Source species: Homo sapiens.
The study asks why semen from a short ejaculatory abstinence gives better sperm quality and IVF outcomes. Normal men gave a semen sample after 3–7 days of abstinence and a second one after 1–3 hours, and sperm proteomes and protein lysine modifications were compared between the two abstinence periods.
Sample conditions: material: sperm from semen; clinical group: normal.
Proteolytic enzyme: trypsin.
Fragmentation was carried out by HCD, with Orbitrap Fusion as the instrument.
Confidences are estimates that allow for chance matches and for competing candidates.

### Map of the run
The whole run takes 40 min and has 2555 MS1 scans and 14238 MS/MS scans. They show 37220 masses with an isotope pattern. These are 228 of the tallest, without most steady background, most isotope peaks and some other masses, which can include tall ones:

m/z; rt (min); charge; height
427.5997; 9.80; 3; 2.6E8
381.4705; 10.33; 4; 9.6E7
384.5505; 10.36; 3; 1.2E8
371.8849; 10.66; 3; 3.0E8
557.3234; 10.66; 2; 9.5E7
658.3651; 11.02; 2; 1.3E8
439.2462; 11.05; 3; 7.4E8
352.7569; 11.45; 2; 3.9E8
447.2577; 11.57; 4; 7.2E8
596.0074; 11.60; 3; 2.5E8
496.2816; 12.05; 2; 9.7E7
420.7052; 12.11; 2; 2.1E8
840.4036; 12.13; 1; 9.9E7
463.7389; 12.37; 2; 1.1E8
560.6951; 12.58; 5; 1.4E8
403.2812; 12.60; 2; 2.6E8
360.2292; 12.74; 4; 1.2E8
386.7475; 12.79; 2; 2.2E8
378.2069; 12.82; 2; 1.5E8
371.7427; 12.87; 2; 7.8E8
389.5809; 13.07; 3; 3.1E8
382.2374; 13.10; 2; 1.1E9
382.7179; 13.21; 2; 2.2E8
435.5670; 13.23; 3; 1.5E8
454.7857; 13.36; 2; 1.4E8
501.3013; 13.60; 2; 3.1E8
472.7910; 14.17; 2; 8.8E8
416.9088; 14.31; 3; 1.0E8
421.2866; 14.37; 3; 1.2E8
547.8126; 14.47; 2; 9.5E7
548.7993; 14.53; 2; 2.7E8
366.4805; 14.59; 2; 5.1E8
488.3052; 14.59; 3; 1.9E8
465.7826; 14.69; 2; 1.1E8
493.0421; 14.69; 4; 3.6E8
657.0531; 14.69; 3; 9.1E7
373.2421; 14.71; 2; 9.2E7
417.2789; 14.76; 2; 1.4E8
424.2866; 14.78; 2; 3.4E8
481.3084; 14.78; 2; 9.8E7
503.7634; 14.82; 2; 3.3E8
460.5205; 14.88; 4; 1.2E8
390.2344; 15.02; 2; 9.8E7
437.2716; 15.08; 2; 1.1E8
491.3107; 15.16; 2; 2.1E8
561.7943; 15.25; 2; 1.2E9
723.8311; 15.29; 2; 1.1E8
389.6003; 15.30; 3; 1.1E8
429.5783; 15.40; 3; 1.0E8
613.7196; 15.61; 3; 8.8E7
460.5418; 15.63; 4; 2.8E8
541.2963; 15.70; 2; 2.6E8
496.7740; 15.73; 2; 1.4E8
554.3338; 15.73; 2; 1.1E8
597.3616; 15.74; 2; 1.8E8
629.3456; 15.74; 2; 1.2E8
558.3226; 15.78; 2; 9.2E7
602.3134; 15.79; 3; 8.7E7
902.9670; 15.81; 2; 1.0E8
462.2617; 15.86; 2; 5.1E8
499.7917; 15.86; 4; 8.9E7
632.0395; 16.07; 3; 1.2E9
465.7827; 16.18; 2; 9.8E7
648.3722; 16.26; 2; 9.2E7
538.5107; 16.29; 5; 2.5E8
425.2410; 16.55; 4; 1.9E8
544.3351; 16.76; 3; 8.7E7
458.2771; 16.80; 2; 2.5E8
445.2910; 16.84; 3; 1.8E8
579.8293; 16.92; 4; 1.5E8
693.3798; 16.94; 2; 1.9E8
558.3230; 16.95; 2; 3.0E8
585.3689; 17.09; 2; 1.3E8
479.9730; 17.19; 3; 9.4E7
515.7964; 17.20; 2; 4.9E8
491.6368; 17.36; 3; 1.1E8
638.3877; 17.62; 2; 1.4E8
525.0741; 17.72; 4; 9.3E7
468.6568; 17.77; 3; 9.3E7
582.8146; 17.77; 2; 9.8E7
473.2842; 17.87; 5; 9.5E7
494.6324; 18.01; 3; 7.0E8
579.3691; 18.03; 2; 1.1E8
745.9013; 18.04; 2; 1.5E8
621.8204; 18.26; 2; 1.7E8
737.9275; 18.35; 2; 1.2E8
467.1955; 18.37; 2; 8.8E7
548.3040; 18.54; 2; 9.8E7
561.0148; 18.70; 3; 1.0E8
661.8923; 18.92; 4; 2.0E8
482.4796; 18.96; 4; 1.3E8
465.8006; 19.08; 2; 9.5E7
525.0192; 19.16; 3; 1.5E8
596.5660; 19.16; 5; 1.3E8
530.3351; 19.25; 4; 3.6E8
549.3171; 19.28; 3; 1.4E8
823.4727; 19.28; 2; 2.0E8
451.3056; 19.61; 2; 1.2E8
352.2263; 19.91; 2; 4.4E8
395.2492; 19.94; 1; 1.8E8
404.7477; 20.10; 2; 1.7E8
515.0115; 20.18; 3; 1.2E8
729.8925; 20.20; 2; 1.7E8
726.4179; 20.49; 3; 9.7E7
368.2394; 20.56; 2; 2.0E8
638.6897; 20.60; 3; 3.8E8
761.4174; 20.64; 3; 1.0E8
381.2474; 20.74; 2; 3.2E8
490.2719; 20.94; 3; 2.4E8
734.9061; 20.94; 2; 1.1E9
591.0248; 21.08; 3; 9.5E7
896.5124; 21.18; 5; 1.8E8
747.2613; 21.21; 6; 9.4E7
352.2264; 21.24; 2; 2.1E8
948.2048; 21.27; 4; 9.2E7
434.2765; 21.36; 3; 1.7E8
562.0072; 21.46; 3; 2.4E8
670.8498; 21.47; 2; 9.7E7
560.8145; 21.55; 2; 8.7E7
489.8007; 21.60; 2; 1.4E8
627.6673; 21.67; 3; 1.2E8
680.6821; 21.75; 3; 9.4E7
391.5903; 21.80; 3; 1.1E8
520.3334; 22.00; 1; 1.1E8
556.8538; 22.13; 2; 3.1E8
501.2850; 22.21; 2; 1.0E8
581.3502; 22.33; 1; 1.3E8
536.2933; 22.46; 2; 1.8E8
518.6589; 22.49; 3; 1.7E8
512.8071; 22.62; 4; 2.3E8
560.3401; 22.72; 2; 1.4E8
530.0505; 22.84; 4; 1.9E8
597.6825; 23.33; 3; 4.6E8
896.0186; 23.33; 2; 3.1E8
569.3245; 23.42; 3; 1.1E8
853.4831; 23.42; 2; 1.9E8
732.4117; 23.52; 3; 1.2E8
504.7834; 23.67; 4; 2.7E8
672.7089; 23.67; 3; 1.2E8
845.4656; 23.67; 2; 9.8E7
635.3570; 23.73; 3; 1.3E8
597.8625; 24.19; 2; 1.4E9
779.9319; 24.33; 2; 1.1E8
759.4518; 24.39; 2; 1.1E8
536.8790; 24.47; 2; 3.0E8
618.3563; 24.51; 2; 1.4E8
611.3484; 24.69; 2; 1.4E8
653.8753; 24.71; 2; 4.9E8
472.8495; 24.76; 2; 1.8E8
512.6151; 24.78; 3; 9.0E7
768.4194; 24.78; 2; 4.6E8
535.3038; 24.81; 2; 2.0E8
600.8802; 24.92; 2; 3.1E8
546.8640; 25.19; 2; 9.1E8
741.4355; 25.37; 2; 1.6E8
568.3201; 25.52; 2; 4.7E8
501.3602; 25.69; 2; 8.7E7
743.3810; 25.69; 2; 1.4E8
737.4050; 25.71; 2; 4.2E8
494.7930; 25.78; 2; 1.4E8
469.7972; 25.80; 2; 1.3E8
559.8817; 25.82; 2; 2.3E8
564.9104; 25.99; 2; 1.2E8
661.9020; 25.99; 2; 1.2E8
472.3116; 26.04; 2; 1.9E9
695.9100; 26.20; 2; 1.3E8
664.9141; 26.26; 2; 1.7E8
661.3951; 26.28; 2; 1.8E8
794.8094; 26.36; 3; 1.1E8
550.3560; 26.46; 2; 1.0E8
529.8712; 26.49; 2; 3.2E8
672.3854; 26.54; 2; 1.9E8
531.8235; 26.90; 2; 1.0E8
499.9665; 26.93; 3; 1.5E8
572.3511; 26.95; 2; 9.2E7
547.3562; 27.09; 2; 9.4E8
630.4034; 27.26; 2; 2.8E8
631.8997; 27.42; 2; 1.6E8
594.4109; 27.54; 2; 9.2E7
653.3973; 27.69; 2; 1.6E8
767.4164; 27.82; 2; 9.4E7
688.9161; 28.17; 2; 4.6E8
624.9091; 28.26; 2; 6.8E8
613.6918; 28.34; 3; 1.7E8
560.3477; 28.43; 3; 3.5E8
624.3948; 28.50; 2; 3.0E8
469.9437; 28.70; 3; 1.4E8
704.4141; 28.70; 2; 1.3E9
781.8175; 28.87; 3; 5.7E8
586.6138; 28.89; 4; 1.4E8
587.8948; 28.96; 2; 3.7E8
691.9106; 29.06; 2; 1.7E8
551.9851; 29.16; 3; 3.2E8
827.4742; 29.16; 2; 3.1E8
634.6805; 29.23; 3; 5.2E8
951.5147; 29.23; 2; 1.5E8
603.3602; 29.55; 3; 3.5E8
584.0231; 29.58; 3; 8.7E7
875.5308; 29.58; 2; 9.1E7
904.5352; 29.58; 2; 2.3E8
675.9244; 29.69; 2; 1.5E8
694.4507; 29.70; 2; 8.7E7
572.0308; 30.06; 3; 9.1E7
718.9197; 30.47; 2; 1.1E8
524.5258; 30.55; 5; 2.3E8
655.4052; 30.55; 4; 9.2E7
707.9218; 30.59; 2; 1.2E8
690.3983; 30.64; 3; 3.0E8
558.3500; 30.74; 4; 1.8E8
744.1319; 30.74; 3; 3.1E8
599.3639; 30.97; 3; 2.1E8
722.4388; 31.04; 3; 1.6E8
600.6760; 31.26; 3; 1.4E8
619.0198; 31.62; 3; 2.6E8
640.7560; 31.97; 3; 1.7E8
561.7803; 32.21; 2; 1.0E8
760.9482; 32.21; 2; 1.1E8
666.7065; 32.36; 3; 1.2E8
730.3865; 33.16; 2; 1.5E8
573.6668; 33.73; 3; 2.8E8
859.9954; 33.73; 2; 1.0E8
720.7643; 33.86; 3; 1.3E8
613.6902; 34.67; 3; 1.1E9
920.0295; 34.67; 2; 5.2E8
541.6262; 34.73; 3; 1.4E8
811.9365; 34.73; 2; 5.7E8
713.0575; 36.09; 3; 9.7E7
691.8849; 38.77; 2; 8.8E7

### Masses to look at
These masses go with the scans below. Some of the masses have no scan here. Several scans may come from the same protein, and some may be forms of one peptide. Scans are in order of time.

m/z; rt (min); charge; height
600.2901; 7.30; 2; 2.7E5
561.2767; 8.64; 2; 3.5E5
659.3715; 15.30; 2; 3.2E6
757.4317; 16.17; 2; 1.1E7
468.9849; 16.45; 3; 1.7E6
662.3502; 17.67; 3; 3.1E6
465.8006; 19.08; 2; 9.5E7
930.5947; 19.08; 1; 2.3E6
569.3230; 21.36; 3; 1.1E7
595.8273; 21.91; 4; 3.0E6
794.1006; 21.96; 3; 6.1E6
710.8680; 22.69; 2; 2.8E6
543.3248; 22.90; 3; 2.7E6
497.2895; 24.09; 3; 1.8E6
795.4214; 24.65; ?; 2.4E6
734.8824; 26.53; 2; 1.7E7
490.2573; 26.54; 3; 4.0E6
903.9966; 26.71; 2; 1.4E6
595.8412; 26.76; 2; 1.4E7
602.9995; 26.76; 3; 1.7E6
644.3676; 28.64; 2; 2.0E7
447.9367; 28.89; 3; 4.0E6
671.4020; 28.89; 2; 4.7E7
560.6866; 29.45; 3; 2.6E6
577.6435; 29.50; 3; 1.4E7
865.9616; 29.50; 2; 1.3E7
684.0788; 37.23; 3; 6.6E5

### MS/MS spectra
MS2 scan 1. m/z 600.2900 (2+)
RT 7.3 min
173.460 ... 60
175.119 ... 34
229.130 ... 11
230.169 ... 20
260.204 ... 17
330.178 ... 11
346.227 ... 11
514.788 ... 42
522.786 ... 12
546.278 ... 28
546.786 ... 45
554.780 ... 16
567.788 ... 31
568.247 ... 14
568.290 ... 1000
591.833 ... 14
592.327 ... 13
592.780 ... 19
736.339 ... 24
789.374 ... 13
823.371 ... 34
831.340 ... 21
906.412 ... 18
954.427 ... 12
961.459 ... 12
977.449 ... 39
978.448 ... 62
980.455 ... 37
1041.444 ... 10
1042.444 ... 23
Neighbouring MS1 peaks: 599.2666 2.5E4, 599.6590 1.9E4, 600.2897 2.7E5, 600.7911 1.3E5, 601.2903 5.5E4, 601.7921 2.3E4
First choice: (+229.16)-M(+15.99)SSAC(+57.02)ATAR
Confidence in the match: 0.90
Also possible: none
What each peak is: 175.119 y1 | 736.339 y7 | 823.371 y8 | 954.427 b7 | 229.130 y2-NH3 | 330.178 y3-NH3 | 789.374 b6-CH4SO | 961.459 b8-CH4SO | 568.290 precursor-CH4SO++ | 230.169 cleaved tag

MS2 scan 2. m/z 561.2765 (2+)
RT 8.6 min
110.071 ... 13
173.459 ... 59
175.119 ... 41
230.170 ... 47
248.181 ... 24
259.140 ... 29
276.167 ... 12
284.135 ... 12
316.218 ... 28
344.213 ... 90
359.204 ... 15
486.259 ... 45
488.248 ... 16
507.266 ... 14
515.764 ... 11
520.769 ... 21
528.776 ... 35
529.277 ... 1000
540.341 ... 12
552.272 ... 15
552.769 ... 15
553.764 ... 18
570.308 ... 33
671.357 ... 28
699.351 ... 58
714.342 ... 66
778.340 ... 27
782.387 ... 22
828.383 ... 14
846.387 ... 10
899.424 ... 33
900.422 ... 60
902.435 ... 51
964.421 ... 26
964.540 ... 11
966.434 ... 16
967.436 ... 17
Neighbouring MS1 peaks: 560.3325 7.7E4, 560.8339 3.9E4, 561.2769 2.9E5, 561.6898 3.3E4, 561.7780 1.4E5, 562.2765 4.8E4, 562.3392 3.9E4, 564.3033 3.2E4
First choice: (+229.16)-NPEEM(+15.99)TR
Confidence in the match: 0.99
Also possible: none
What each peak is: 175.119 y1 | 276.167 y2 | 778.340 y6 | 344.213 b1 | 570.308 b3 | 699.351 b4 | 846.387 b5 | 259.140 y2-NH3 | 359.204 y3-CH4SO | 488.248 y4-CH4SO | 714.342 y6-CH4SO | 782.387 b5-CH4SO | 828.383 b5-H2O | 316.218 a1 | 671.357 a4 | 529.277 precursor-CH4SO++ | 552.272 precursor-H2O++ | 552.769 precursor-NH3++ | 230.170 cleaved tag

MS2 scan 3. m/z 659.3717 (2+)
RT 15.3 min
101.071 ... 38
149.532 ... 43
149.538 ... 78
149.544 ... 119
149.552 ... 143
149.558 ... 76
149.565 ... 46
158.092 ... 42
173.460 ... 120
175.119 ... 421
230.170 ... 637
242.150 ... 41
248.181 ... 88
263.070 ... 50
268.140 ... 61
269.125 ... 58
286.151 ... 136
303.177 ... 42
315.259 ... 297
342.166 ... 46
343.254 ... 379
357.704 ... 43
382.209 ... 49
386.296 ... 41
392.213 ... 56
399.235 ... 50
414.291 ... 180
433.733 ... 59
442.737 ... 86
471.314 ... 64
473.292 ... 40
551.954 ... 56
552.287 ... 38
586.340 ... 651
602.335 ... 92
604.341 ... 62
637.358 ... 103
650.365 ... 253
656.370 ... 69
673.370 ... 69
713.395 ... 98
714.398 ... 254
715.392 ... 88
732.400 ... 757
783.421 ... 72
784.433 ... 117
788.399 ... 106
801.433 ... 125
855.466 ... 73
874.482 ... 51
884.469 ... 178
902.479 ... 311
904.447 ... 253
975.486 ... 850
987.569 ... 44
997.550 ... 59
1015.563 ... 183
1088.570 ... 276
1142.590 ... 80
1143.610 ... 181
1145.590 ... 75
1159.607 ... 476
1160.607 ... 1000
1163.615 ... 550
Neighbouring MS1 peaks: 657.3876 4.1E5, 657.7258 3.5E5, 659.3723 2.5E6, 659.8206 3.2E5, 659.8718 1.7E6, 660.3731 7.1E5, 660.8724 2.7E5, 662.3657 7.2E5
First choice: (+229.16)-IAGDQSTLQR
Confidence in the match: 0.99
Also possible: none
What each peak is: 175.119 y1 | 303.177 y2 | 604.341 y5 | 732.400 y6 | 904.447 y8 | 975.486 y9 | 343.254 b1 | 414.291 b2 | 471.314 b3 | 586.340 b4 | 714.398 b5 | 801.433 b6 | 902.479 b7 | 1015.563 b8 | 158.092 y1-NH3 | 286.151 y2-NH3 | 399.235 y3-NH3 | 783.421 b6-H2O | 884.469 b7-H2O | 997.550 b8-H2O | 315.259 a1 | 386.296 a2 | 874.482 a7 | 987.569 a8 | 650.365 precursor-H2O++ | 242.150 internal-LQ | 101.071 immonium Q | 230.170 cleaved tag
Likely interfering peptide: (+229.16)-TAAEADM(+15.99)DAAAGPPVSTR, 3+, precursor 659.33. Ions: 473.292 b3 | 602.335 b4 | 656.370 y6 | 673.370 b5 | 713.395 y7 | 784.433 y8 | 788.399 b6 | 855.466 y9

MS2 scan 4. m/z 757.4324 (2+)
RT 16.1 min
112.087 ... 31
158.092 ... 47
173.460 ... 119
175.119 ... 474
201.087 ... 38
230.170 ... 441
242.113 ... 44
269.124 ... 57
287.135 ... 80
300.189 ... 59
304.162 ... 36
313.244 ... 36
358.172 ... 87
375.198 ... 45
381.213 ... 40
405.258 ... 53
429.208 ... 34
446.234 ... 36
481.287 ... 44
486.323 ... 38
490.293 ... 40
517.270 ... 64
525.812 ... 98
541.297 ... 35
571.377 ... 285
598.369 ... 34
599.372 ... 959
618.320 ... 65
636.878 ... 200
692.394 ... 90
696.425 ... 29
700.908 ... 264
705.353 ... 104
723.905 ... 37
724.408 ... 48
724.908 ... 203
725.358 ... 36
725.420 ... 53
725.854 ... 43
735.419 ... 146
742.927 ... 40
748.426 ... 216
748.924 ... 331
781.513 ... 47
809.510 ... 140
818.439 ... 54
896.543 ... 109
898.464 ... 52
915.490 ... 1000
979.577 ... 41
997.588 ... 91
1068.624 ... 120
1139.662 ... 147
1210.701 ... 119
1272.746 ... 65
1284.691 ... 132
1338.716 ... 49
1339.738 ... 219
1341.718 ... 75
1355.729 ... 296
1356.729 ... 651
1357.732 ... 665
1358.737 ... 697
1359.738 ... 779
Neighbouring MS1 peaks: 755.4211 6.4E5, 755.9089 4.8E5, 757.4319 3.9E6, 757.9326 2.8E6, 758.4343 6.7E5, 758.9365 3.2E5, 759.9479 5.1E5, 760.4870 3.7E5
First choice: (+42.01)-AQK(+229.16)PLSTAAAER
Confidence in the match: 0.99
Also possible: none
What each peak is: 175.119 y1 | 304.162 y2 | 375.198 y3 | 446.234 y4 | 517.270 y5 | 618.320 y6 | 705.353 y7 | 818.439 y8 | 915.490 y9 | 1272.746 y10 | 636.878 y10++ | 700.908 y11++ | 242.113 b2 | 599.372 b3 | 696.425 b4 | 809.510 b5 | 896.543 b6 | 997.588 b7 | 1068.624 b8 | 1139.662 b9 | 1210.701 b10 | 1339.738 b11 | 158.092 y1-NH3 | 287.135 y2-NH3 | 358.172 y3-NH3 | 429.208 y4-NH3 | 898.464 y9-NH3 | 692.394 y11-NH3++ | 979.577 b7-H2O | 490.293 b7-H2O++ | 525.812 b8-H2O++ | 571.377 a3 | 781.513 a5 | 748.426 precursor-H2O++ | 748.924 precursor-NH3++ | 201.087 internal-AE | 486.323 internal-QK(+229.16) | 541.297 internal-PLSTAA | 112.087 immonium R-NH3 | 230.170 cleaved tag

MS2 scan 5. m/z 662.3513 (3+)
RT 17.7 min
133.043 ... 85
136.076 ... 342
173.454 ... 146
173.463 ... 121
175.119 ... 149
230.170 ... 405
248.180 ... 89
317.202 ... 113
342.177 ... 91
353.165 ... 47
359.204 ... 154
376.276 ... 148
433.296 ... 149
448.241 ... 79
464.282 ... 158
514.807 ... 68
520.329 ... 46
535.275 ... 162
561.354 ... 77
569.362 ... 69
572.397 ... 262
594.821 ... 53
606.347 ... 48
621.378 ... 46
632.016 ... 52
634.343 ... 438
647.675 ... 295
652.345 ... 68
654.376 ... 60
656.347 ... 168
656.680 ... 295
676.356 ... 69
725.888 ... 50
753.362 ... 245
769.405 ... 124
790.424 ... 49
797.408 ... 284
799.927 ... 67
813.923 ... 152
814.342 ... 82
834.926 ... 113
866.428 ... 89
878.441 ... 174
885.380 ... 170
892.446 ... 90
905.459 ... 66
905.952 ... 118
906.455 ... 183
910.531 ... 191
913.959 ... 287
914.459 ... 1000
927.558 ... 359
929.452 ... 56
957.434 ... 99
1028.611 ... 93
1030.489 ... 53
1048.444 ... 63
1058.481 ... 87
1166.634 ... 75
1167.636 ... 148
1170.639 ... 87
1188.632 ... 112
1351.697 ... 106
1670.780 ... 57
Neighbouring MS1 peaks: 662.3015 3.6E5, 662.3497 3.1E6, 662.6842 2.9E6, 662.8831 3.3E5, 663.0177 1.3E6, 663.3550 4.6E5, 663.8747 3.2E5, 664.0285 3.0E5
First choice: (+229.16)-SMSVYC(+57.02)TPNK(+229.16)PSR
Confidence in the match: 0.99
Also possible: none
What each peak is: 175.119 y1 | 359.204 y3 | 927.558 y6 | 464.282 y6++ | 1028.611 y7 | 514.807 y7++ | 1188.632 y8 | 594.821 y8++ | 1351.697 y9 | 676.356 y9++ | 725.888 y10++ | 769.405 y11++ | 834.926 y12++ | 317.202 b1 | 448.241 b2 | 535.275 b3 | 634.343 b4 | 797.408 b5 | 957.434 b6 | 1058.481 b7 | 813.923 b10++ | 342.177 y3-NH3 | 910.531 y6-NH3 | 606.347 a4 | 1030.489 a7 | 656.347 precursor-H2O+++ | 656.680 precursor-NH3+++ | 569.362 internal-PNK(+229.16) | 133.043 immonium C(cam) | 136.076 immonium Y | 230.170 cleaved tag

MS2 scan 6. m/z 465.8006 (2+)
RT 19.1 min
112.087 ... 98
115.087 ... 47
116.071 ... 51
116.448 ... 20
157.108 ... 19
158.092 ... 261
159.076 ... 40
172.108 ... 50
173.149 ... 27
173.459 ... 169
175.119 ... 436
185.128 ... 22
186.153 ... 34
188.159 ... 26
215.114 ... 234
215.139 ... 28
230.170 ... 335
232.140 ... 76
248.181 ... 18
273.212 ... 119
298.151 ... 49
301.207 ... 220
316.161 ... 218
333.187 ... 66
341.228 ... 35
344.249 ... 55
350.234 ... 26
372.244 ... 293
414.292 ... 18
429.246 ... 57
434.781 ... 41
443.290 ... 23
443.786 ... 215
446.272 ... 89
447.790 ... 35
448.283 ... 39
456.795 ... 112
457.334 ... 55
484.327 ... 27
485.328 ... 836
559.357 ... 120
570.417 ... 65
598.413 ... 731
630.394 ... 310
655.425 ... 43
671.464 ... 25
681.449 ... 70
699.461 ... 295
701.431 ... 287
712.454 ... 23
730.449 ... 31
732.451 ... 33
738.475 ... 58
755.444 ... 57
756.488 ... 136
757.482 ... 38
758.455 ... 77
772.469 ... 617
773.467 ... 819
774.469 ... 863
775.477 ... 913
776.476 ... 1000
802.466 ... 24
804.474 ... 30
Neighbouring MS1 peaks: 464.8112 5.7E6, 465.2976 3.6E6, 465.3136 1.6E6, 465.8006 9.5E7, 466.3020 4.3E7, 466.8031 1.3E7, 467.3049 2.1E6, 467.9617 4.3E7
First choice: (+229.16)-AALLTGR
Confidence in the match: 0.99
Also possible: none
What each peak is: 175.119 y1 | 232.140 y2 | 333.187 y3 | 446.272 y4 | 559.357 y5 | 630.394 y6 | 301.207 b1 | 372.244 b2 | 485.328 b3 | 598.413 b4 | 699.461 b5 | 756.488 b6 | 157.108 y1-H2O | 158.092 y1-NH3 | 215.114 y2-NH3 | 316.161 y3-NH3 | 429.246 y4-NH3 | 681.449 b5-H2O | 738.475 b6-H2O | 273.212 a1 | 344.249 a2 | 457.334 a3 | 570.417 a4 | 671.464 a5 | 456.795 precursor-H2O++ | 159.076 internal-TG | 185.128 internal-AL | 215.139 internal-LT | 112.087 immonium R-NH3 | 230.170 cleaved tag

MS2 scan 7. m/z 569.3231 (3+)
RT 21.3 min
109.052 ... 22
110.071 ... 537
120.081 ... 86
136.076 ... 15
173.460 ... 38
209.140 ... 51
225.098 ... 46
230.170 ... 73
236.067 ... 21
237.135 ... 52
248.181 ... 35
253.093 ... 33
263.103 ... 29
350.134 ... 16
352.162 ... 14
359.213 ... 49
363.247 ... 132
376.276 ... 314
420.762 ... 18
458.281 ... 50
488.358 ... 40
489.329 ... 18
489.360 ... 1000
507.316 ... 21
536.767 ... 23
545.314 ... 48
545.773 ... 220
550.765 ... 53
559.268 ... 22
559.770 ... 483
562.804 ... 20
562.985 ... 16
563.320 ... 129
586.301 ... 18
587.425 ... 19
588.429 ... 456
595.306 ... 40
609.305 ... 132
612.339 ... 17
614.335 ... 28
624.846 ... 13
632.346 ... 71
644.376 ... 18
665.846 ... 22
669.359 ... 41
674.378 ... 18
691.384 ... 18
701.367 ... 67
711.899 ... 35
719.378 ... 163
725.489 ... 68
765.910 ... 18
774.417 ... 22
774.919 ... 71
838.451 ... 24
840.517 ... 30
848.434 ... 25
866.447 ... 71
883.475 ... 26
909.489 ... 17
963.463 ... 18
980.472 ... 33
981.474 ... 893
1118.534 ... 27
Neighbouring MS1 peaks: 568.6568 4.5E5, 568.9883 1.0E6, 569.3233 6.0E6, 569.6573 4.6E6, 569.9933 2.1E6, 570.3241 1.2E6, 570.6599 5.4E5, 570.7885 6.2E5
First choice: (+229.16)-EVSSSFDHVIK(+229.16)
Confidence in the match: 0.99
Also possible: none
What each peak is: 376.276 y1 | 489.360 y2 | 588.429 y3 | 725.489 y4 | 363.247 y4++ | 840.517 y5 | 420.762 y5++ | 624.846 y9++ | 674.378 y10++ | 359.213 b1 | 458.281 b2 | 545.314 b3 | 632.346 b4 | 719.378 b5 | 866.447 b6 | 981.474 b7 | 1118.534 b8 | 559.770 b8++ | 609.305 b9++ | 665.846 b10++ | 614.335 b4-H2O | 701.367 b5-H2O | 848.434 b6-H2O | 963.463 b7-H2O | 550.765 b8-H2O++ | 691.384 a5 | 838.451 a6 | 563.320 precursor-H2O+++ | 209.140 internal-HV-CO | 225.098 internal-DH-CO | 237.135 internal-HV | 253.093 internal-DH | 263.103 internal-FD | 350.134 internal-SFD | 352.162 internal-DHV | 110.071 immonium H | 120.081 immonium F | 230.170 cleaved tag

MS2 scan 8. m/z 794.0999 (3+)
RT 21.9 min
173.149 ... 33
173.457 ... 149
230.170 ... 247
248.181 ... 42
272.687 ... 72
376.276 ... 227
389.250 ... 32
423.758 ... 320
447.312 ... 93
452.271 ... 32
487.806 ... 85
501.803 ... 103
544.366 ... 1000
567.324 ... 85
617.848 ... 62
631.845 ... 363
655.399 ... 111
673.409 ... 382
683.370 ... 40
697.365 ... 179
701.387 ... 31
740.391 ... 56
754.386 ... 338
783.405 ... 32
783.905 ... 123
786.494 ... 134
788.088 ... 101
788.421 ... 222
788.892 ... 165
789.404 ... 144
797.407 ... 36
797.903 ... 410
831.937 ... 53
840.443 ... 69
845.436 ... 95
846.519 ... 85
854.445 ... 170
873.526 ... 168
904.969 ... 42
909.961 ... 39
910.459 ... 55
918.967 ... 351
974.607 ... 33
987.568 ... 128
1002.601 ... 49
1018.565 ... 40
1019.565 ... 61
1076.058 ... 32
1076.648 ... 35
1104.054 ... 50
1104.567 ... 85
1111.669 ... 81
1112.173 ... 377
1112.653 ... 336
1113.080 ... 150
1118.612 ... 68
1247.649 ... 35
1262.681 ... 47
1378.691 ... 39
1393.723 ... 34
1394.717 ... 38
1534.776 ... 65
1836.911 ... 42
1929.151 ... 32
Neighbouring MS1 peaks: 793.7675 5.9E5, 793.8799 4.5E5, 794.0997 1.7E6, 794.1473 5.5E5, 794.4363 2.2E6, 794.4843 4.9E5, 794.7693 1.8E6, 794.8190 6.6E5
First choice: (+229.16)-SGK(+229.16)DGVMEMNSIEPAK(+229.16)
Confidence in the match: 0.99
Also possible: none
What each peak is: 376.276 y1 | 447.312 y2 | 544.366 y3 | 272.687 y3++ | 673.409 y4 | 786.494 y5 | 873.526 y6 | 987.568 y7 | 1118.612 y8 | 1247.649 y9 | 1378.691 y10 | 1534.776 y12 | 423.758 b4++ | 452.271 b5++ | 1002.601 b6 | 501.803 b6++ | 567.324 b7++ | 1262.681 b8 | 631.845 b8++ | 1393.723 b9 | 697.365 b9++ | 754.386 b10++ | 797.903 b11++ | 854.445 b12++ | 1836.911 b13 | 918.967 b13++ | 655.399 y4-H2O | 788.892 b11-H2O++ | 845.436 b12-H2O++ | 909.961 b13-H2O++ | 910.459 b13-NH3++ | 974.607 a6 | 788.088 precursor-H2O+++ | 788.421 precursor-NH3+++ | 230.170 cleaved tag | 1394.717 b9 13C

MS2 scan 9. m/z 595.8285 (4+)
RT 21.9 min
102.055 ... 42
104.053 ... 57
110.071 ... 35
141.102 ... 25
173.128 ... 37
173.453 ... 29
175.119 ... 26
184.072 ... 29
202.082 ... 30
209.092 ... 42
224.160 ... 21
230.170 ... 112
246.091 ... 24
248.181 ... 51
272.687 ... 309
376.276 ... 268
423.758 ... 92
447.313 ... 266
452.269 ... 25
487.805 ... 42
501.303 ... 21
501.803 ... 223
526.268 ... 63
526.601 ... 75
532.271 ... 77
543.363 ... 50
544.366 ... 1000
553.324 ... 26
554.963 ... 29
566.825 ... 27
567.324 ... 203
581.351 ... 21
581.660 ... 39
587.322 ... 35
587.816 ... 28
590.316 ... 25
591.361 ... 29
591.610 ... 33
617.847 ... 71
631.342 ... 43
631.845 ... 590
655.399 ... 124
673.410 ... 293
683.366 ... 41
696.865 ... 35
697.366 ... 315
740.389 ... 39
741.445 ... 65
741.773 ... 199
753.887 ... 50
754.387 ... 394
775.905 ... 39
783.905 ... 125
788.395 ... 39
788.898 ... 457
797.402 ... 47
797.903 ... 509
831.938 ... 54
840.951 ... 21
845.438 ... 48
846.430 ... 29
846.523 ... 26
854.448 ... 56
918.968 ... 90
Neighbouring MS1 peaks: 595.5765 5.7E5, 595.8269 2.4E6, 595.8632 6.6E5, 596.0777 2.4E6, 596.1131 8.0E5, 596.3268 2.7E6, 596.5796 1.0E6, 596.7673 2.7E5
The same neutral mass as scan 8, in a different charge state and at about the same time. Recurring here: that scan's b11++, b12++, b13++, y1, y2, y3, y3++ and y4.
First choice: (+229.16)-SGK(+229.16)DGVMEMNSIEPAK(+229.16)
Confidence in the match: 0.99
Also possible: none
What each peak is: 376.276 y1 | 447.313 y2 | 224.160 y2++ | 544.366 y3 | 272.687 y3++ | 673.410 y4 | 423.758 b4++ | 452.269 b5++ | 501.803 b6++ | 567.324 b7++ | 631.845 b8++ | 697.366 b9++ | 754.387 b10++ | 797.903 b11++ | 854.448 b12++ | 918.968 b13++ | 655.399 y4-H2O | 788.898 b11-H2O++ | 845.438 b12-H2O++ | 184.072 internal-NS-H2O | 202.082 internal-NS | 246.091 internal-MN | 102.055 immonium E | 104.053 immonium M | 230.170 cleaved tag

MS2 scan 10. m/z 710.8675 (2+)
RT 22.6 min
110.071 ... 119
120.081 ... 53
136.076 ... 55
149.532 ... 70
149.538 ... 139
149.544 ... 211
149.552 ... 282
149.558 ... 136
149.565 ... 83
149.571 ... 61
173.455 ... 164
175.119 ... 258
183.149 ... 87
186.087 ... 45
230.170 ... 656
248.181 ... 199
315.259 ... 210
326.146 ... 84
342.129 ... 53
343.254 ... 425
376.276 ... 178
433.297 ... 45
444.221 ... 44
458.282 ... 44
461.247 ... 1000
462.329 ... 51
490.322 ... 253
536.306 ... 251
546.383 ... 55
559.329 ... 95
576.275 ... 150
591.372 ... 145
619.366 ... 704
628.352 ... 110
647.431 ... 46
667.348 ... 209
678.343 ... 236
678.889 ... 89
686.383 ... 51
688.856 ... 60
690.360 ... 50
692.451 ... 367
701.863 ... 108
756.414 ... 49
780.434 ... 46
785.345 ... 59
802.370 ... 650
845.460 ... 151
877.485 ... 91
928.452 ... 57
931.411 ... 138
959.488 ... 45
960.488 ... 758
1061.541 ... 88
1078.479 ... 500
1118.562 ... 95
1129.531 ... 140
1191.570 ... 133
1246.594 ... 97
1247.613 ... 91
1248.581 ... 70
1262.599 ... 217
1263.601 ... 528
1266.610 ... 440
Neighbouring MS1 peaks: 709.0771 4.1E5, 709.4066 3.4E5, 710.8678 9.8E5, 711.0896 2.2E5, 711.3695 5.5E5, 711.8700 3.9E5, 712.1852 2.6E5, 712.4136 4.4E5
First choice: (+229.16)-LFEPEDTGQR
Confidence in the match: 0.99
Also possible: none
What each peak is: 175.119 y1 | 461.247 y4 | 576.275 y5 | 802.370 y7 | 931.411 y8 | 1078.479 y9 | 343.254 b1 | 490.322 b2 | 619.366 b3 | 845.460 b5 | 960.488 b6 | 1061.541 b7 | 1118.562 b8 | 444.221 y4-NH3 | 785.345 y7-NH3 | 315.259 a1 | 462.329 a2 | 591.372 a3 | 701.863 precursor-H2O++ | 186.087 internal-GQ | 342.129 internal-PED | 120.081 immonium F | 230.170 cleaved tag

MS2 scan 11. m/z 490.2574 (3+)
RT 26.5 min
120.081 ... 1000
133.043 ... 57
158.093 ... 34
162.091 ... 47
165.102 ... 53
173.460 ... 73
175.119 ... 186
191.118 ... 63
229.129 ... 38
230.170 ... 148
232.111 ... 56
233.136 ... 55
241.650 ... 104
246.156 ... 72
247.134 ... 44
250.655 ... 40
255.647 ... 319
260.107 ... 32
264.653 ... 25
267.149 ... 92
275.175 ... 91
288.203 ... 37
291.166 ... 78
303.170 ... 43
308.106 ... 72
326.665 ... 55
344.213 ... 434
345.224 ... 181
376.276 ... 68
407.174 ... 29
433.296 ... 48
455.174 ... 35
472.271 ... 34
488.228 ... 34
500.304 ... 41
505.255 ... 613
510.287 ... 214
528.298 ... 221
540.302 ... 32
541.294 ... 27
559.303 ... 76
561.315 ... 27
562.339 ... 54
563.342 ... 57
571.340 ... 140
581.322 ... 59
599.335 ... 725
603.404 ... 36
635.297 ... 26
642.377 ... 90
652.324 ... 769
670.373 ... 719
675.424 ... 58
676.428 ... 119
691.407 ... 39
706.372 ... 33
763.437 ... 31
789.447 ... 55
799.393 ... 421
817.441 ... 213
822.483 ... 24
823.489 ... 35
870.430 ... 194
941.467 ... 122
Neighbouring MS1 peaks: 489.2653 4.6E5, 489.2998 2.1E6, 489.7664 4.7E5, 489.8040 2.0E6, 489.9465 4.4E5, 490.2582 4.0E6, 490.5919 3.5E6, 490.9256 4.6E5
First choice: (+229.16)-NPSAAFFC(+57.02)VAR
Confidence in the match: 0.99
Also possible: none
What each peak is: 175.119 y1 | 246.156 y2 | 345.224 y3 | 505.255 y4 | 652.324 y5 | 326.665 y5++ | 799.393 y6 | 870.430 y7 | 941.467 y8 | 344.213 b1 | 528.298 b3 | 599.335 b4 | 670.373 b5 | 817.441 b6 | 158.093 y1-NH3 | 229.129 y2-NH3 | 488.228 y4-NH3 | 635.297 y5-NH3 | 510.287 b3-H2O | 581.322 b4-H2O | 500.304 a3 | 571.340 a4 | 642.377 a5 | 789.447 a6 | 232.111 internal-C(+57.02)V-CO | 260.107 internal-C(+57.02)V | 308.106 internal-FC(+57.02) | 407.174 internal-FC(+57.02)V | 455.174 internal-FFC(+57.02) | 120.081 immonium F | 133.043 immonium C(cam) | 230.170 cleaved tag

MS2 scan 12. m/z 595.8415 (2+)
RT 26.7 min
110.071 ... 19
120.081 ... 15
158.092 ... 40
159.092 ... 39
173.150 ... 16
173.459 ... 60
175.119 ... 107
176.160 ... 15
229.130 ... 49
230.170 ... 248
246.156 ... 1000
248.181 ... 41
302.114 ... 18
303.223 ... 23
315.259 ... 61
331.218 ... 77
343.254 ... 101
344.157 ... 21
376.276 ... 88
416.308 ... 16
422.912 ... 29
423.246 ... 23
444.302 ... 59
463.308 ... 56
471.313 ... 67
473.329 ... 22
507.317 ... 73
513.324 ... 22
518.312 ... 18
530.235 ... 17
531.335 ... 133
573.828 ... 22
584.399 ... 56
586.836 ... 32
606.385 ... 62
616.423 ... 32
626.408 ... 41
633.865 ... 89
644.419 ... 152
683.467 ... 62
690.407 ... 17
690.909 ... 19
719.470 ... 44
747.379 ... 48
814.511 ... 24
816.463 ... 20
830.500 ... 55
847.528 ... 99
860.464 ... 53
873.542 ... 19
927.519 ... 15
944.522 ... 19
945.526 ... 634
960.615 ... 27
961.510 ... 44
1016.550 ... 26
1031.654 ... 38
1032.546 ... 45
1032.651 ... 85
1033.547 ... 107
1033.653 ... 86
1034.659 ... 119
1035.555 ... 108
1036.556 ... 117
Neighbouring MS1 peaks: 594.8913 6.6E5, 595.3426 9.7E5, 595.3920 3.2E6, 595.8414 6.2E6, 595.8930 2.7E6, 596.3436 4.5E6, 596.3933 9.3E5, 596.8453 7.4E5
First choice: (+229.16)-TLSIWDAR
Confidence in the match: 0.99
Also possible: none
What each peak is: 175.119 y1 | 246.156 y2 | 747.379 y6 | 860.464 y7 | 331.218 b1 | 444.302 b2 | 531.335 b3 | 644.419 b4 | 830.500 b5 | 945.526 b6 | 158.092 y1-NH3 | 229.130 y2-NH3 | 344.157 y3-NH3 | 530.235 y4-NH3 | 513.324 b3-H2O | 626.408 b4-H2O | 927.519 b6-H2O | 303.223 a1 | 416.308 a2 | 616.423 a4 | 586.836 precursor-H2O++ | 302.114 internal-WD | 159.092 immonium W | 230.170 cleaved tag

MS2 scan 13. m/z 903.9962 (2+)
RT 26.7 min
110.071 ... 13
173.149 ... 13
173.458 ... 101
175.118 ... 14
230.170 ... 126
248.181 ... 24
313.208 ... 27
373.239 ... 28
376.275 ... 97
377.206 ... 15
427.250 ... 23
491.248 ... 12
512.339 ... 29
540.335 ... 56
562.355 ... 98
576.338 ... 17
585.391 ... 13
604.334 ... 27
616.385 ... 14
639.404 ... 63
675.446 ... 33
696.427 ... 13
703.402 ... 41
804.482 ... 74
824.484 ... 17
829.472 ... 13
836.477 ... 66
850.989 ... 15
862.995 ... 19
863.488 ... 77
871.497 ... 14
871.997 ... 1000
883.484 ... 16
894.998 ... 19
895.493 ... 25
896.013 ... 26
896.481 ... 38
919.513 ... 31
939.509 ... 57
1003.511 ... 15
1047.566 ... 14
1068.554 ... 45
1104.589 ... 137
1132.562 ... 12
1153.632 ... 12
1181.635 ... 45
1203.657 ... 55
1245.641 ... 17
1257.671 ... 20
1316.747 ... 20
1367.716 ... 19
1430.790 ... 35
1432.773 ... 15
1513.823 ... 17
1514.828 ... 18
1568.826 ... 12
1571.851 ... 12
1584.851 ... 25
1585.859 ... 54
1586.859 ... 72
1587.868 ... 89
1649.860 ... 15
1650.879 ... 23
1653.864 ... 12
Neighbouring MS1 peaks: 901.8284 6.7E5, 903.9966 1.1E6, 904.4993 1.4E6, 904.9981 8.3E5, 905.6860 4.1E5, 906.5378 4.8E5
First choice: (+229.16)-M(+15.99)NLVGQDEIWK(+229.16)
Confidence in the match: 0.99
Also possible: none
What each peak is: 376.275 y1 | 562.355 y2 | 675.446 y3 | 804.482 y4 | 919.513 y5 | 1047.566 y6 | 1104.589 y7 | 1203.657 y8 | 1316.747 y9 | 1430.790 y10 | 377.206 b1 | 491.248 b2 | 604.334 b3 | 703.402 b4 | 1003.511 b7 | 1132.562 b8 | 1245.641 b9 | 427.250 b2-CH4SO | 540.335 b3-CH4SO | 639.404 b4-CH4SO | 696.427 b5-CH4SO | 824.484 b6-CH4SO | 939.509 b7-CH4SO | 1068.554 b8-CH4SO | 1181.635 b9-CH4SO | 1367.716 b10-CH4SO | 576.338 a3 | 871.997 precursor-CH4SO++ | 894.998 precursor-H2O++ | 895.493 precursor-NH3++ | 230.170 cleaved tag

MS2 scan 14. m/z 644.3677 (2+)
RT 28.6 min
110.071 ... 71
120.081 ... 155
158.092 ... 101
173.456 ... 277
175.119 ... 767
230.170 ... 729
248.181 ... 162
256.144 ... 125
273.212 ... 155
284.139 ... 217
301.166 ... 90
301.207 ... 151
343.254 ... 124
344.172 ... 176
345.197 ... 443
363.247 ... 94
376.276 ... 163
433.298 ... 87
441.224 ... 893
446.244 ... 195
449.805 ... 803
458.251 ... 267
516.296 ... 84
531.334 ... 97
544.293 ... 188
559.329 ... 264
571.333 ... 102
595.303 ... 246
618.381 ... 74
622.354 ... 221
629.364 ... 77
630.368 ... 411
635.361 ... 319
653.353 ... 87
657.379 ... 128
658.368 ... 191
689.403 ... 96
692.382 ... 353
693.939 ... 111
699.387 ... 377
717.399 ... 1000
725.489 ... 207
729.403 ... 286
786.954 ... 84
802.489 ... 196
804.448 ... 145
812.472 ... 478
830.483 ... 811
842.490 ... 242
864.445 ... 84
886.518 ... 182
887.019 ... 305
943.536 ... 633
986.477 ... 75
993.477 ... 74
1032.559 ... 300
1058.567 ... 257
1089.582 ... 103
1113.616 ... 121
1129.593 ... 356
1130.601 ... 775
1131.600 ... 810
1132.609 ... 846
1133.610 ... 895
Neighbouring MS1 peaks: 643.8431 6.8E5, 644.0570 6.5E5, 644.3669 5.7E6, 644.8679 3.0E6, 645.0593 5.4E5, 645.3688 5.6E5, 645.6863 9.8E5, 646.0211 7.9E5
First choice: (+229.16)-DTLASLPWR
Confidence in the match: 0.99
Also possible: none
What each peak is: 175.119 y1 | 458.251 y3 | 571.333 y4 | 658.368 y5 | 729.403 y6 | 842.490 y7 | 943.536 y8 | 345.197 b1 | 446.244 b2 | 559.329 b3 | 630.368 b4 | 717.399 b5 | 830.483 b6 | 1113.616 b8 | 158.092 y1-NH3 | 344.172 y2-NH3 | 441.224 y3-NH3 | 699.387 b5-H2O | 812.472 b6-H2O | 531.334 a3 | 689.403 a5 | 802.489 a6 | 635.361 precursor-H2O++ | 256.144 internal-PW-CO | 284.139 internal-PW | 230.170 cleaved tag
Likely interfering peptide: (+229.16)-AQDLFLDGVPLRK(+229.16), 3+, precursor 644.06. Ions: 376.276 y1 | 544.293 b3 | 657.379 b4 | 804.448 b5 | 1032.559 b7 | 1089.582 b8

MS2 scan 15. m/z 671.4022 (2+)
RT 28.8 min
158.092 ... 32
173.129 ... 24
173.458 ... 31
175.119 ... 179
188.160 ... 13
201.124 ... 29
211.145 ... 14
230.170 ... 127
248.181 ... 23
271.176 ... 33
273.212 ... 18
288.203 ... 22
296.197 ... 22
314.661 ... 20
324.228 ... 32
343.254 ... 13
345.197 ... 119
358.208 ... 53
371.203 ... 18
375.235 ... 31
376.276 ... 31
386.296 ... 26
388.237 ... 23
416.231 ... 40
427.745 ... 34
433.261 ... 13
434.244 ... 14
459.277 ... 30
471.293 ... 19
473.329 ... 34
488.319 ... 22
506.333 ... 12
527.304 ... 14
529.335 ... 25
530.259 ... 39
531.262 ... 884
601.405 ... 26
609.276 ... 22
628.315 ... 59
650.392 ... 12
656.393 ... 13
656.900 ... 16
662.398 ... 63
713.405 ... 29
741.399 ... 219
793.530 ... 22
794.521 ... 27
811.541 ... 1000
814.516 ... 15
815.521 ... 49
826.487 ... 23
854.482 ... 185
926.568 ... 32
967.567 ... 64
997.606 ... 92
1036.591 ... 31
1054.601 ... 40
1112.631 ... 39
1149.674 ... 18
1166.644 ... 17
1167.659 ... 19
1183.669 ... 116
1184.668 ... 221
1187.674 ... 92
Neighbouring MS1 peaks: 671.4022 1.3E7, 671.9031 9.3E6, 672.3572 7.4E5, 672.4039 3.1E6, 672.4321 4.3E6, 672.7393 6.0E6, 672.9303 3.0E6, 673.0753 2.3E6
First choice: (+229.16)-DADPILISLR
Confidence in the match: 0.99
Also possible: none
What each peak is: 175.119 y1 | 288.203 y2 | 375.235 y3 | 488.319 y4 | 601.405 y5 | 811.541 y7 | 926.568 y8 | 997.606 y9 | 345.197 b1 | 416.231 b2 | 531.262 b3 | 628.315 b4 | 741.399 b5 | 854.482 b6 | 967.567 b7 | 1054.601 b8 | 158.092 y1-NH3 | 271.176 y2-NH3 | 358.208 y3-NH3 | 471.293 y4-NH3 | 793.530 y7-H2O | 794.521 y7-NH3 | 1036.591 b8-H2O | 1149.674 b9-H2O | 388.237 a2 | 713.405 a5 | 826.487 a6 | 662.398 precursor-H2O++ | 173.129 internal-IS-CO | 201.124 internal-IS | 211.145 internal-PI | 324.228 internal-PIL | 230.170 cleaved tag

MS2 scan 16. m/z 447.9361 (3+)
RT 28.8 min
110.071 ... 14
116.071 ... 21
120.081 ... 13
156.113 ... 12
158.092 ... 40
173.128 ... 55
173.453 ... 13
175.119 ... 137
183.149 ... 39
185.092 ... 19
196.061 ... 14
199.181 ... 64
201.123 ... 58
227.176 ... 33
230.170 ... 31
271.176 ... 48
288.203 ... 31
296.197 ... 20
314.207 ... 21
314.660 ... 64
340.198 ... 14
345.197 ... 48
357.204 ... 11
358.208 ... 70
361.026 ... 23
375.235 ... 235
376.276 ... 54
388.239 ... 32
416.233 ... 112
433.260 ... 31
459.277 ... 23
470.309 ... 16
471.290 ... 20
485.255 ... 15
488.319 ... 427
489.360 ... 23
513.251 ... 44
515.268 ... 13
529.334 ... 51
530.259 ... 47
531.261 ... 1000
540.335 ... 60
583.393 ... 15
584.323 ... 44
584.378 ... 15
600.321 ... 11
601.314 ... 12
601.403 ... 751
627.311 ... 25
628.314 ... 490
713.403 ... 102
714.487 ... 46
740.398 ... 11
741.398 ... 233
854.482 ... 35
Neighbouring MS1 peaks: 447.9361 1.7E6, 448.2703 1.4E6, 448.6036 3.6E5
Same neutral mass as scan 15, at another charge and at about the same time. The peaks in common include that scan's b4, b5, b6, y1, y2, y3, y4 and y5.
First choice: (+229.16)-DADPILISLR
Confidence in the match: 0.99
Also possible: none
What each peak is: 175.119 y1 | 288.203 y2 | 375.235 y3 | 488.319 y4 | 601.403 y5 | 714.487 y6 | 345.197 b1 | 416.233 b2 | 531.261 b3 | 628.314 b4 | 741.398 b5 | 854.482 b6 | 158.092 y1-NH3 | 271.176 y2-NH3 | 358.208 y3-NH3 | 470.309 y4-H2O | 471.290 y4-NH3 | 583.393 y5-H2O | 584.378 y5-NH3 | 513.251 b3-H2O | 388.239 a2 | 600.321 a4 | 713.403 a5 | 173.128 internal-IS-CO | 199.181 internal-IL-CO | 201.123 internal-IS | 227.176 internal-IL | 296.197 internal-LIS-H2O | 314.207 internal-LIS | 230.170 cleaved tag

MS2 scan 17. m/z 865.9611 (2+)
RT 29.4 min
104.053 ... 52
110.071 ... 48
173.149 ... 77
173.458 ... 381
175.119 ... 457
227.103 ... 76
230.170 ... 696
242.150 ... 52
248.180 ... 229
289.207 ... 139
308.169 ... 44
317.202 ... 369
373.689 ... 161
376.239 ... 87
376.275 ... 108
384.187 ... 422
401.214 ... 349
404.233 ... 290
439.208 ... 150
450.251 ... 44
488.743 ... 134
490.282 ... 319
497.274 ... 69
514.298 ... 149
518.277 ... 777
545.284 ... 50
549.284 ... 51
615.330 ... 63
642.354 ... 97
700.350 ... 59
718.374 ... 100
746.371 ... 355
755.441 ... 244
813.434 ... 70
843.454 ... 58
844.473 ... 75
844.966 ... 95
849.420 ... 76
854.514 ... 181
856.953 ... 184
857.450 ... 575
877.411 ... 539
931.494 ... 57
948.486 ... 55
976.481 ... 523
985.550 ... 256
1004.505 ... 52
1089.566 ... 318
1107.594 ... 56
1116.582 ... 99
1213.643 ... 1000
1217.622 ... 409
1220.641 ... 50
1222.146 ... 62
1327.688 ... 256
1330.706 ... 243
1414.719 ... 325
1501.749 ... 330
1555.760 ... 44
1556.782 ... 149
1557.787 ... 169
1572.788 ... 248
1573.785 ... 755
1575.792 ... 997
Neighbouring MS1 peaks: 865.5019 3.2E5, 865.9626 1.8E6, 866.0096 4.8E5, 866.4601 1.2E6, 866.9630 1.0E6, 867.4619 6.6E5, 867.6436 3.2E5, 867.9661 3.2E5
First choice: (+229.16)-SSNPMMVLQLPER
Confidence in the match: 0.99
Also possible: none
What each peak is: 175.119 y1 | 401.214 y3 | 514.298 y4 | 642.354 y5 | 755.441 y6 | 854.514 y7 | 985.550 y8 | 1116.582 y9 | 1213.643 y10 | 1327.688 y11 | 1414.719 y12 | 317.202 b1 | 404.233 b2 | 518.277 b3 | 615.330 b4 | 746.371 b5 | 877.411 b6 | 976.481 b7 | 1089.566 b8 | 1217.622 b9 | 1330.706 b10 | 384.187 y3-NH3 | 497.274 y4-NH3 | 289.207 a1 | 376.239 a2 | 490.282 a3 | 718.374 a5 | 849.420 a6 | 948.486 a7 | 856.953 precursor-H2O++ | 857.450 precursor-NH3++ | 227.103 internal-PE | 242.150 internal-LQ | 700.350 internal-PMMVLQ | 104.053 immonium M | 230.170 cleaved tag

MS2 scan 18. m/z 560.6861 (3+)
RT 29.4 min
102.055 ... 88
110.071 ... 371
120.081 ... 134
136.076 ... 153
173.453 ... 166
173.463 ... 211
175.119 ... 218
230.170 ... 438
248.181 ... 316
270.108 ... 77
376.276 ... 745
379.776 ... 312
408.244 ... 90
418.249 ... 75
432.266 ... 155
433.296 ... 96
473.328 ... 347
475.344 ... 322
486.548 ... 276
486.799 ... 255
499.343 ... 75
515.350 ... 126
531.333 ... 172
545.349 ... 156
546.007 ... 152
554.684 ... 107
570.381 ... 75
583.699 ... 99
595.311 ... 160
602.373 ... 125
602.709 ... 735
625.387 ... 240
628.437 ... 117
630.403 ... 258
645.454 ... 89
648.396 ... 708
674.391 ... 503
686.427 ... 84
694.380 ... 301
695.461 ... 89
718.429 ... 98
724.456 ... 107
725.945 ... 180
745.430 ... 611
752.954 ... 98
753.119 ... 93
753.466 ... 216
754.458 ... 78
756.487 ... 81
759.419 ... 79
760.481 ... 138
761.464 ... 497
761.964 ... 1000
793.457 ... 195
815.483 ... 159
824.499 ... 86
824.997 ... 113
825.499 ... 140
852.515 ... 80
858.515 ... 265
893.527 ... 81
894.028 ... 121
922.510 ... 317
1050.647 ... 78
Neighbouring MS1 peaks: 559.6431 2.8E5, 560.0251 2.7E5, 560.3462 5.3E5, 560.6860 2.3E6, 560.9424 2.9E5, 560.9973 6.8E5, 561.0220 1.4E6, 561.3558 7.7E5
First choice: (+229.16)-STIVYEILK(+229.16)R
Confidence in the match: 0.99
Also possible: none
What each peak is: 175.119 y1 | 645.454 y3 | 379.776 y4++ | 1050.647 y6 | 418.249 b2 | 531.333 b3 | 630.403 b4 | 793.457 b5 | 922.510 b6 | 753.466 b9++ | 515.350 y2-NH3 | 628.437 y3-NH3 | 554.684 precursor-H2O+++ | 102.055 immonium E | 136.076 immonium Y | 230.170 cleaved tag

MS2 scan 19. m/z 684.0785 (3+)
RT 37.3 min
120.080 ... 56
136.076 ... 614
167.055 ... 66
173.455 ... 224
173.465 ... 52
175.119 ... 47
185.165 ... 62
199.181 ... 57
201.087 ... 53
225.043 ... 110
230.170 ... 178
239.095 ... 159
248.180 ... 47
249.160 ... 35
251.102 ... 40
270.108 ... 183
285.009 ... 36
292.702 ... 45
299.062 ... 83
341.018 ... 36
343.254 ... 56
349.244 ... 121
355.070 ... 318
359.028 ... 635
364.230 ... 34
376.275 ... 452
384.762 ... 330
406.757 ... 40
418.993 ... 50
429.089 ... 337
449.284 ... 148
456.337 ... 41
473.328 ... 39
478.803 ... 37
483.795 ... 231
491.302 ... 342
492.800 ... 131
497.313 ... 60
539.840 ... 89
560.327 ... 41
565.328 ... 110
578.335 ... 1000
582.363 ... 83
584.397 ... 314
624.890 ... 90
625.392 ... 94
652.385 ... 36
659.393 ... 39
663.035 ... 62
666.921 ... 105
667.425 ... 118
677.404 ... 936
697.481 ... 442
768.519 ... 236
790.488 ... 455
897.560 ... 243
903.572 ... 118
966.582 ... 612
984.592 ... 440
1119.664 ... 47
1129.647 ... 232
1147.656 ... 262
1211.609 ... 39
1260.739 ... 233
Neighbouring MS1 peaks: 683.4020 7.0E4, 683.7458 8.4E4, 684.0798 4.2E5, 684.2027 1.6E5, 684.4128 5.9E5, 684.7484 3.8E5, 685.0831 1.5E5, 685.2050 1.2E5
First choice: (+229.16)-ILQIAESYLIVSDK(+229.16)
Confidence in the match: 0.99
Also possible: none
What each peak is: 376.275 y1 | 491.302 y2 | 578.335 y3 | 677.404 y4 | 790.488 y5 | 903.572 y6 | 343.254 b1 | 456.337 b2 | 584.397 b3 | 697.481 b4 | 768.519 b5 | 897.560 b6 | 984.592 b7 | 1147.656 b8 | 1260.739 b9 | 560.327 y3-H2O | 659.393 y4-H2O | 966.582 b7-H2O | 1129.647 b8-H2O | 1119.664 a8 | 201.087 internal-AE | 251.102 internal-SY | 136.076 immonium Y | 230.170 cleaved tag

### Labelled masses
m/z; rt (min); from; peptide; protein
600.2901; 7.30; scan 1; (+229.16)-M(+15.99)SSAC(+57.02)ATAR; ANO1
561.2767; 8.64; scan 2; (+229.16)-NPEEM(+15.99)TR; TBCD
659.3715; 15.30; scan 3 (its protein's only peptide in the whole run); (+229.16)-IAGDQSTLQR; SMPDL3B (rests on one peptide)
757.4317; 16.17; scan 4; (+42.01)-AQK(+229.16)PLSTAAAER; CIMIP1
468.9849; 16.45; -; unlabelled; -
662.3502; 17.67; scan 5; (+229.16)-SMSVYC(+57.02)TPNK(+229.16)PSR; ATP2A2
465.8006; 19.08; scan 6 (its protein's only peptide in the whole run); (+229.16)-AALLTGR; ARSA (or a close relative) (rests on one peptide)
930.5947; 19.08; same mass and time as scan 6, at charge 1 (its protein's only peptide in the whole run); (+229.16)-AALLTGR; ARSA (or a close relative) (rests on one peptide)
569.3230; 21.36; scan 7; (+229.16)-EVSSSFDHVIK(+229.16); MTCH2
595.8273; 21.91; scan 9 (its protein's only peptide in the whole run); (+229.16)-SGK(+229.16)DGVMEMNSIEPAK(+229.16); SLC2A3 (rests on one peptide)
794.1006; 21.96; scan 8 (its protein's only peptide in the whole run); (+229.16)-SGK(+229.16)DGVMEMNSIEPAK(+229.16); SLC2A3 (rests on one peptide)
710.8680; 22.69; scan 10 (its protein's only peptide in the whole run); (+229.16)-LFEPEDTGQR; KLK2 (rests on one peptide)
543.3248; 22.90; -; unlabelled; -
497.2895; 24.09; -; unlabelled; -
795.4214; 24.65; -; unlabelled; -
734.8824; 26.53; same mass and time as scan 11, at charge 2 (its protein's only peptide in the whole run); (+229.16)-NPSAAFFC(+57.02)VAR; GGCT (rests on one peptide)
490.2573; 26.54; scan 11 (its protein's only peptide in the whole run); (+229.16)-NPSAAFFC(+57.02)VAR; GGCT (rests on one peptide)
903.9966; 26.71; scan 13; (+229.16)-M(+15.99)NLVGQDEIWK(+229.16); CIMIP1
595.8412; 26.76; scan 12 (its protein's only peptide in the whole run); (+229.16)-TLSIWDAR; SPAG16 (rests on one peptide)
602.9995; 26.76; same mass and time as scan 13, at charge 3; (+229.16)-M(+15.99)NLVGQDEIWK(+229.16); CIMIP1
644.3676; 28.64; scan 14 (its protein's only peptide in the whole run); (+229.16)-DTLASLPWR; SLFNL1 (rests on one peptide)
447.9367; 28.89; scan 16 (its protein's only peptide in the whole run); (+229.16)-DADPILISLR; CORO1B (rests on one peptide)
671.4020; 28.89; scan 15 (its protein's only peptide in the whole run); (+229.16)-DADPILISLR; CORO1B (rests on one peptide)
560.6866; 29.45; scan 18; (+229.16)-STIVYEILK(+229.16)R; ANO1
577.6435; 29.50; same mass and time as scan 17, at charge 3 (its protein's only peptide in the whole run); (+229.16)-SSNPMMVLQLPER; RAE1 (rests on one peptide)
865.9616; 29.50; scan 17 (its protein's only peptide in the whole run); (+229.16)-SSNPMMVLQLPER; RAE1 (rests on one peptide)
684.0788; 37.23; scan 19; (+229.16)-ILQIAESYLIVSDK(+229.16); TBCD

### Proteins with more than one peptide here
- Scans 1 and 18: 2 peptides of Anoctamin-1 (ANO1, Q5XXA6). These scans cover residues 247-256 and 391-399 of its 986 residues.
- Scans 2 and 19: 2 peptides of Tubulin-specific chaperone D (TBCD, Q9BTW9). These scans cover residues 189-202 and 766-772 of its 1192 residues.
- Scans 4 and 13: 2 peptides of Ciliary microtubule inner protein 1 (CIMIP1, Q9H1P6). These scans cover residues 2-24 of its 137 residues.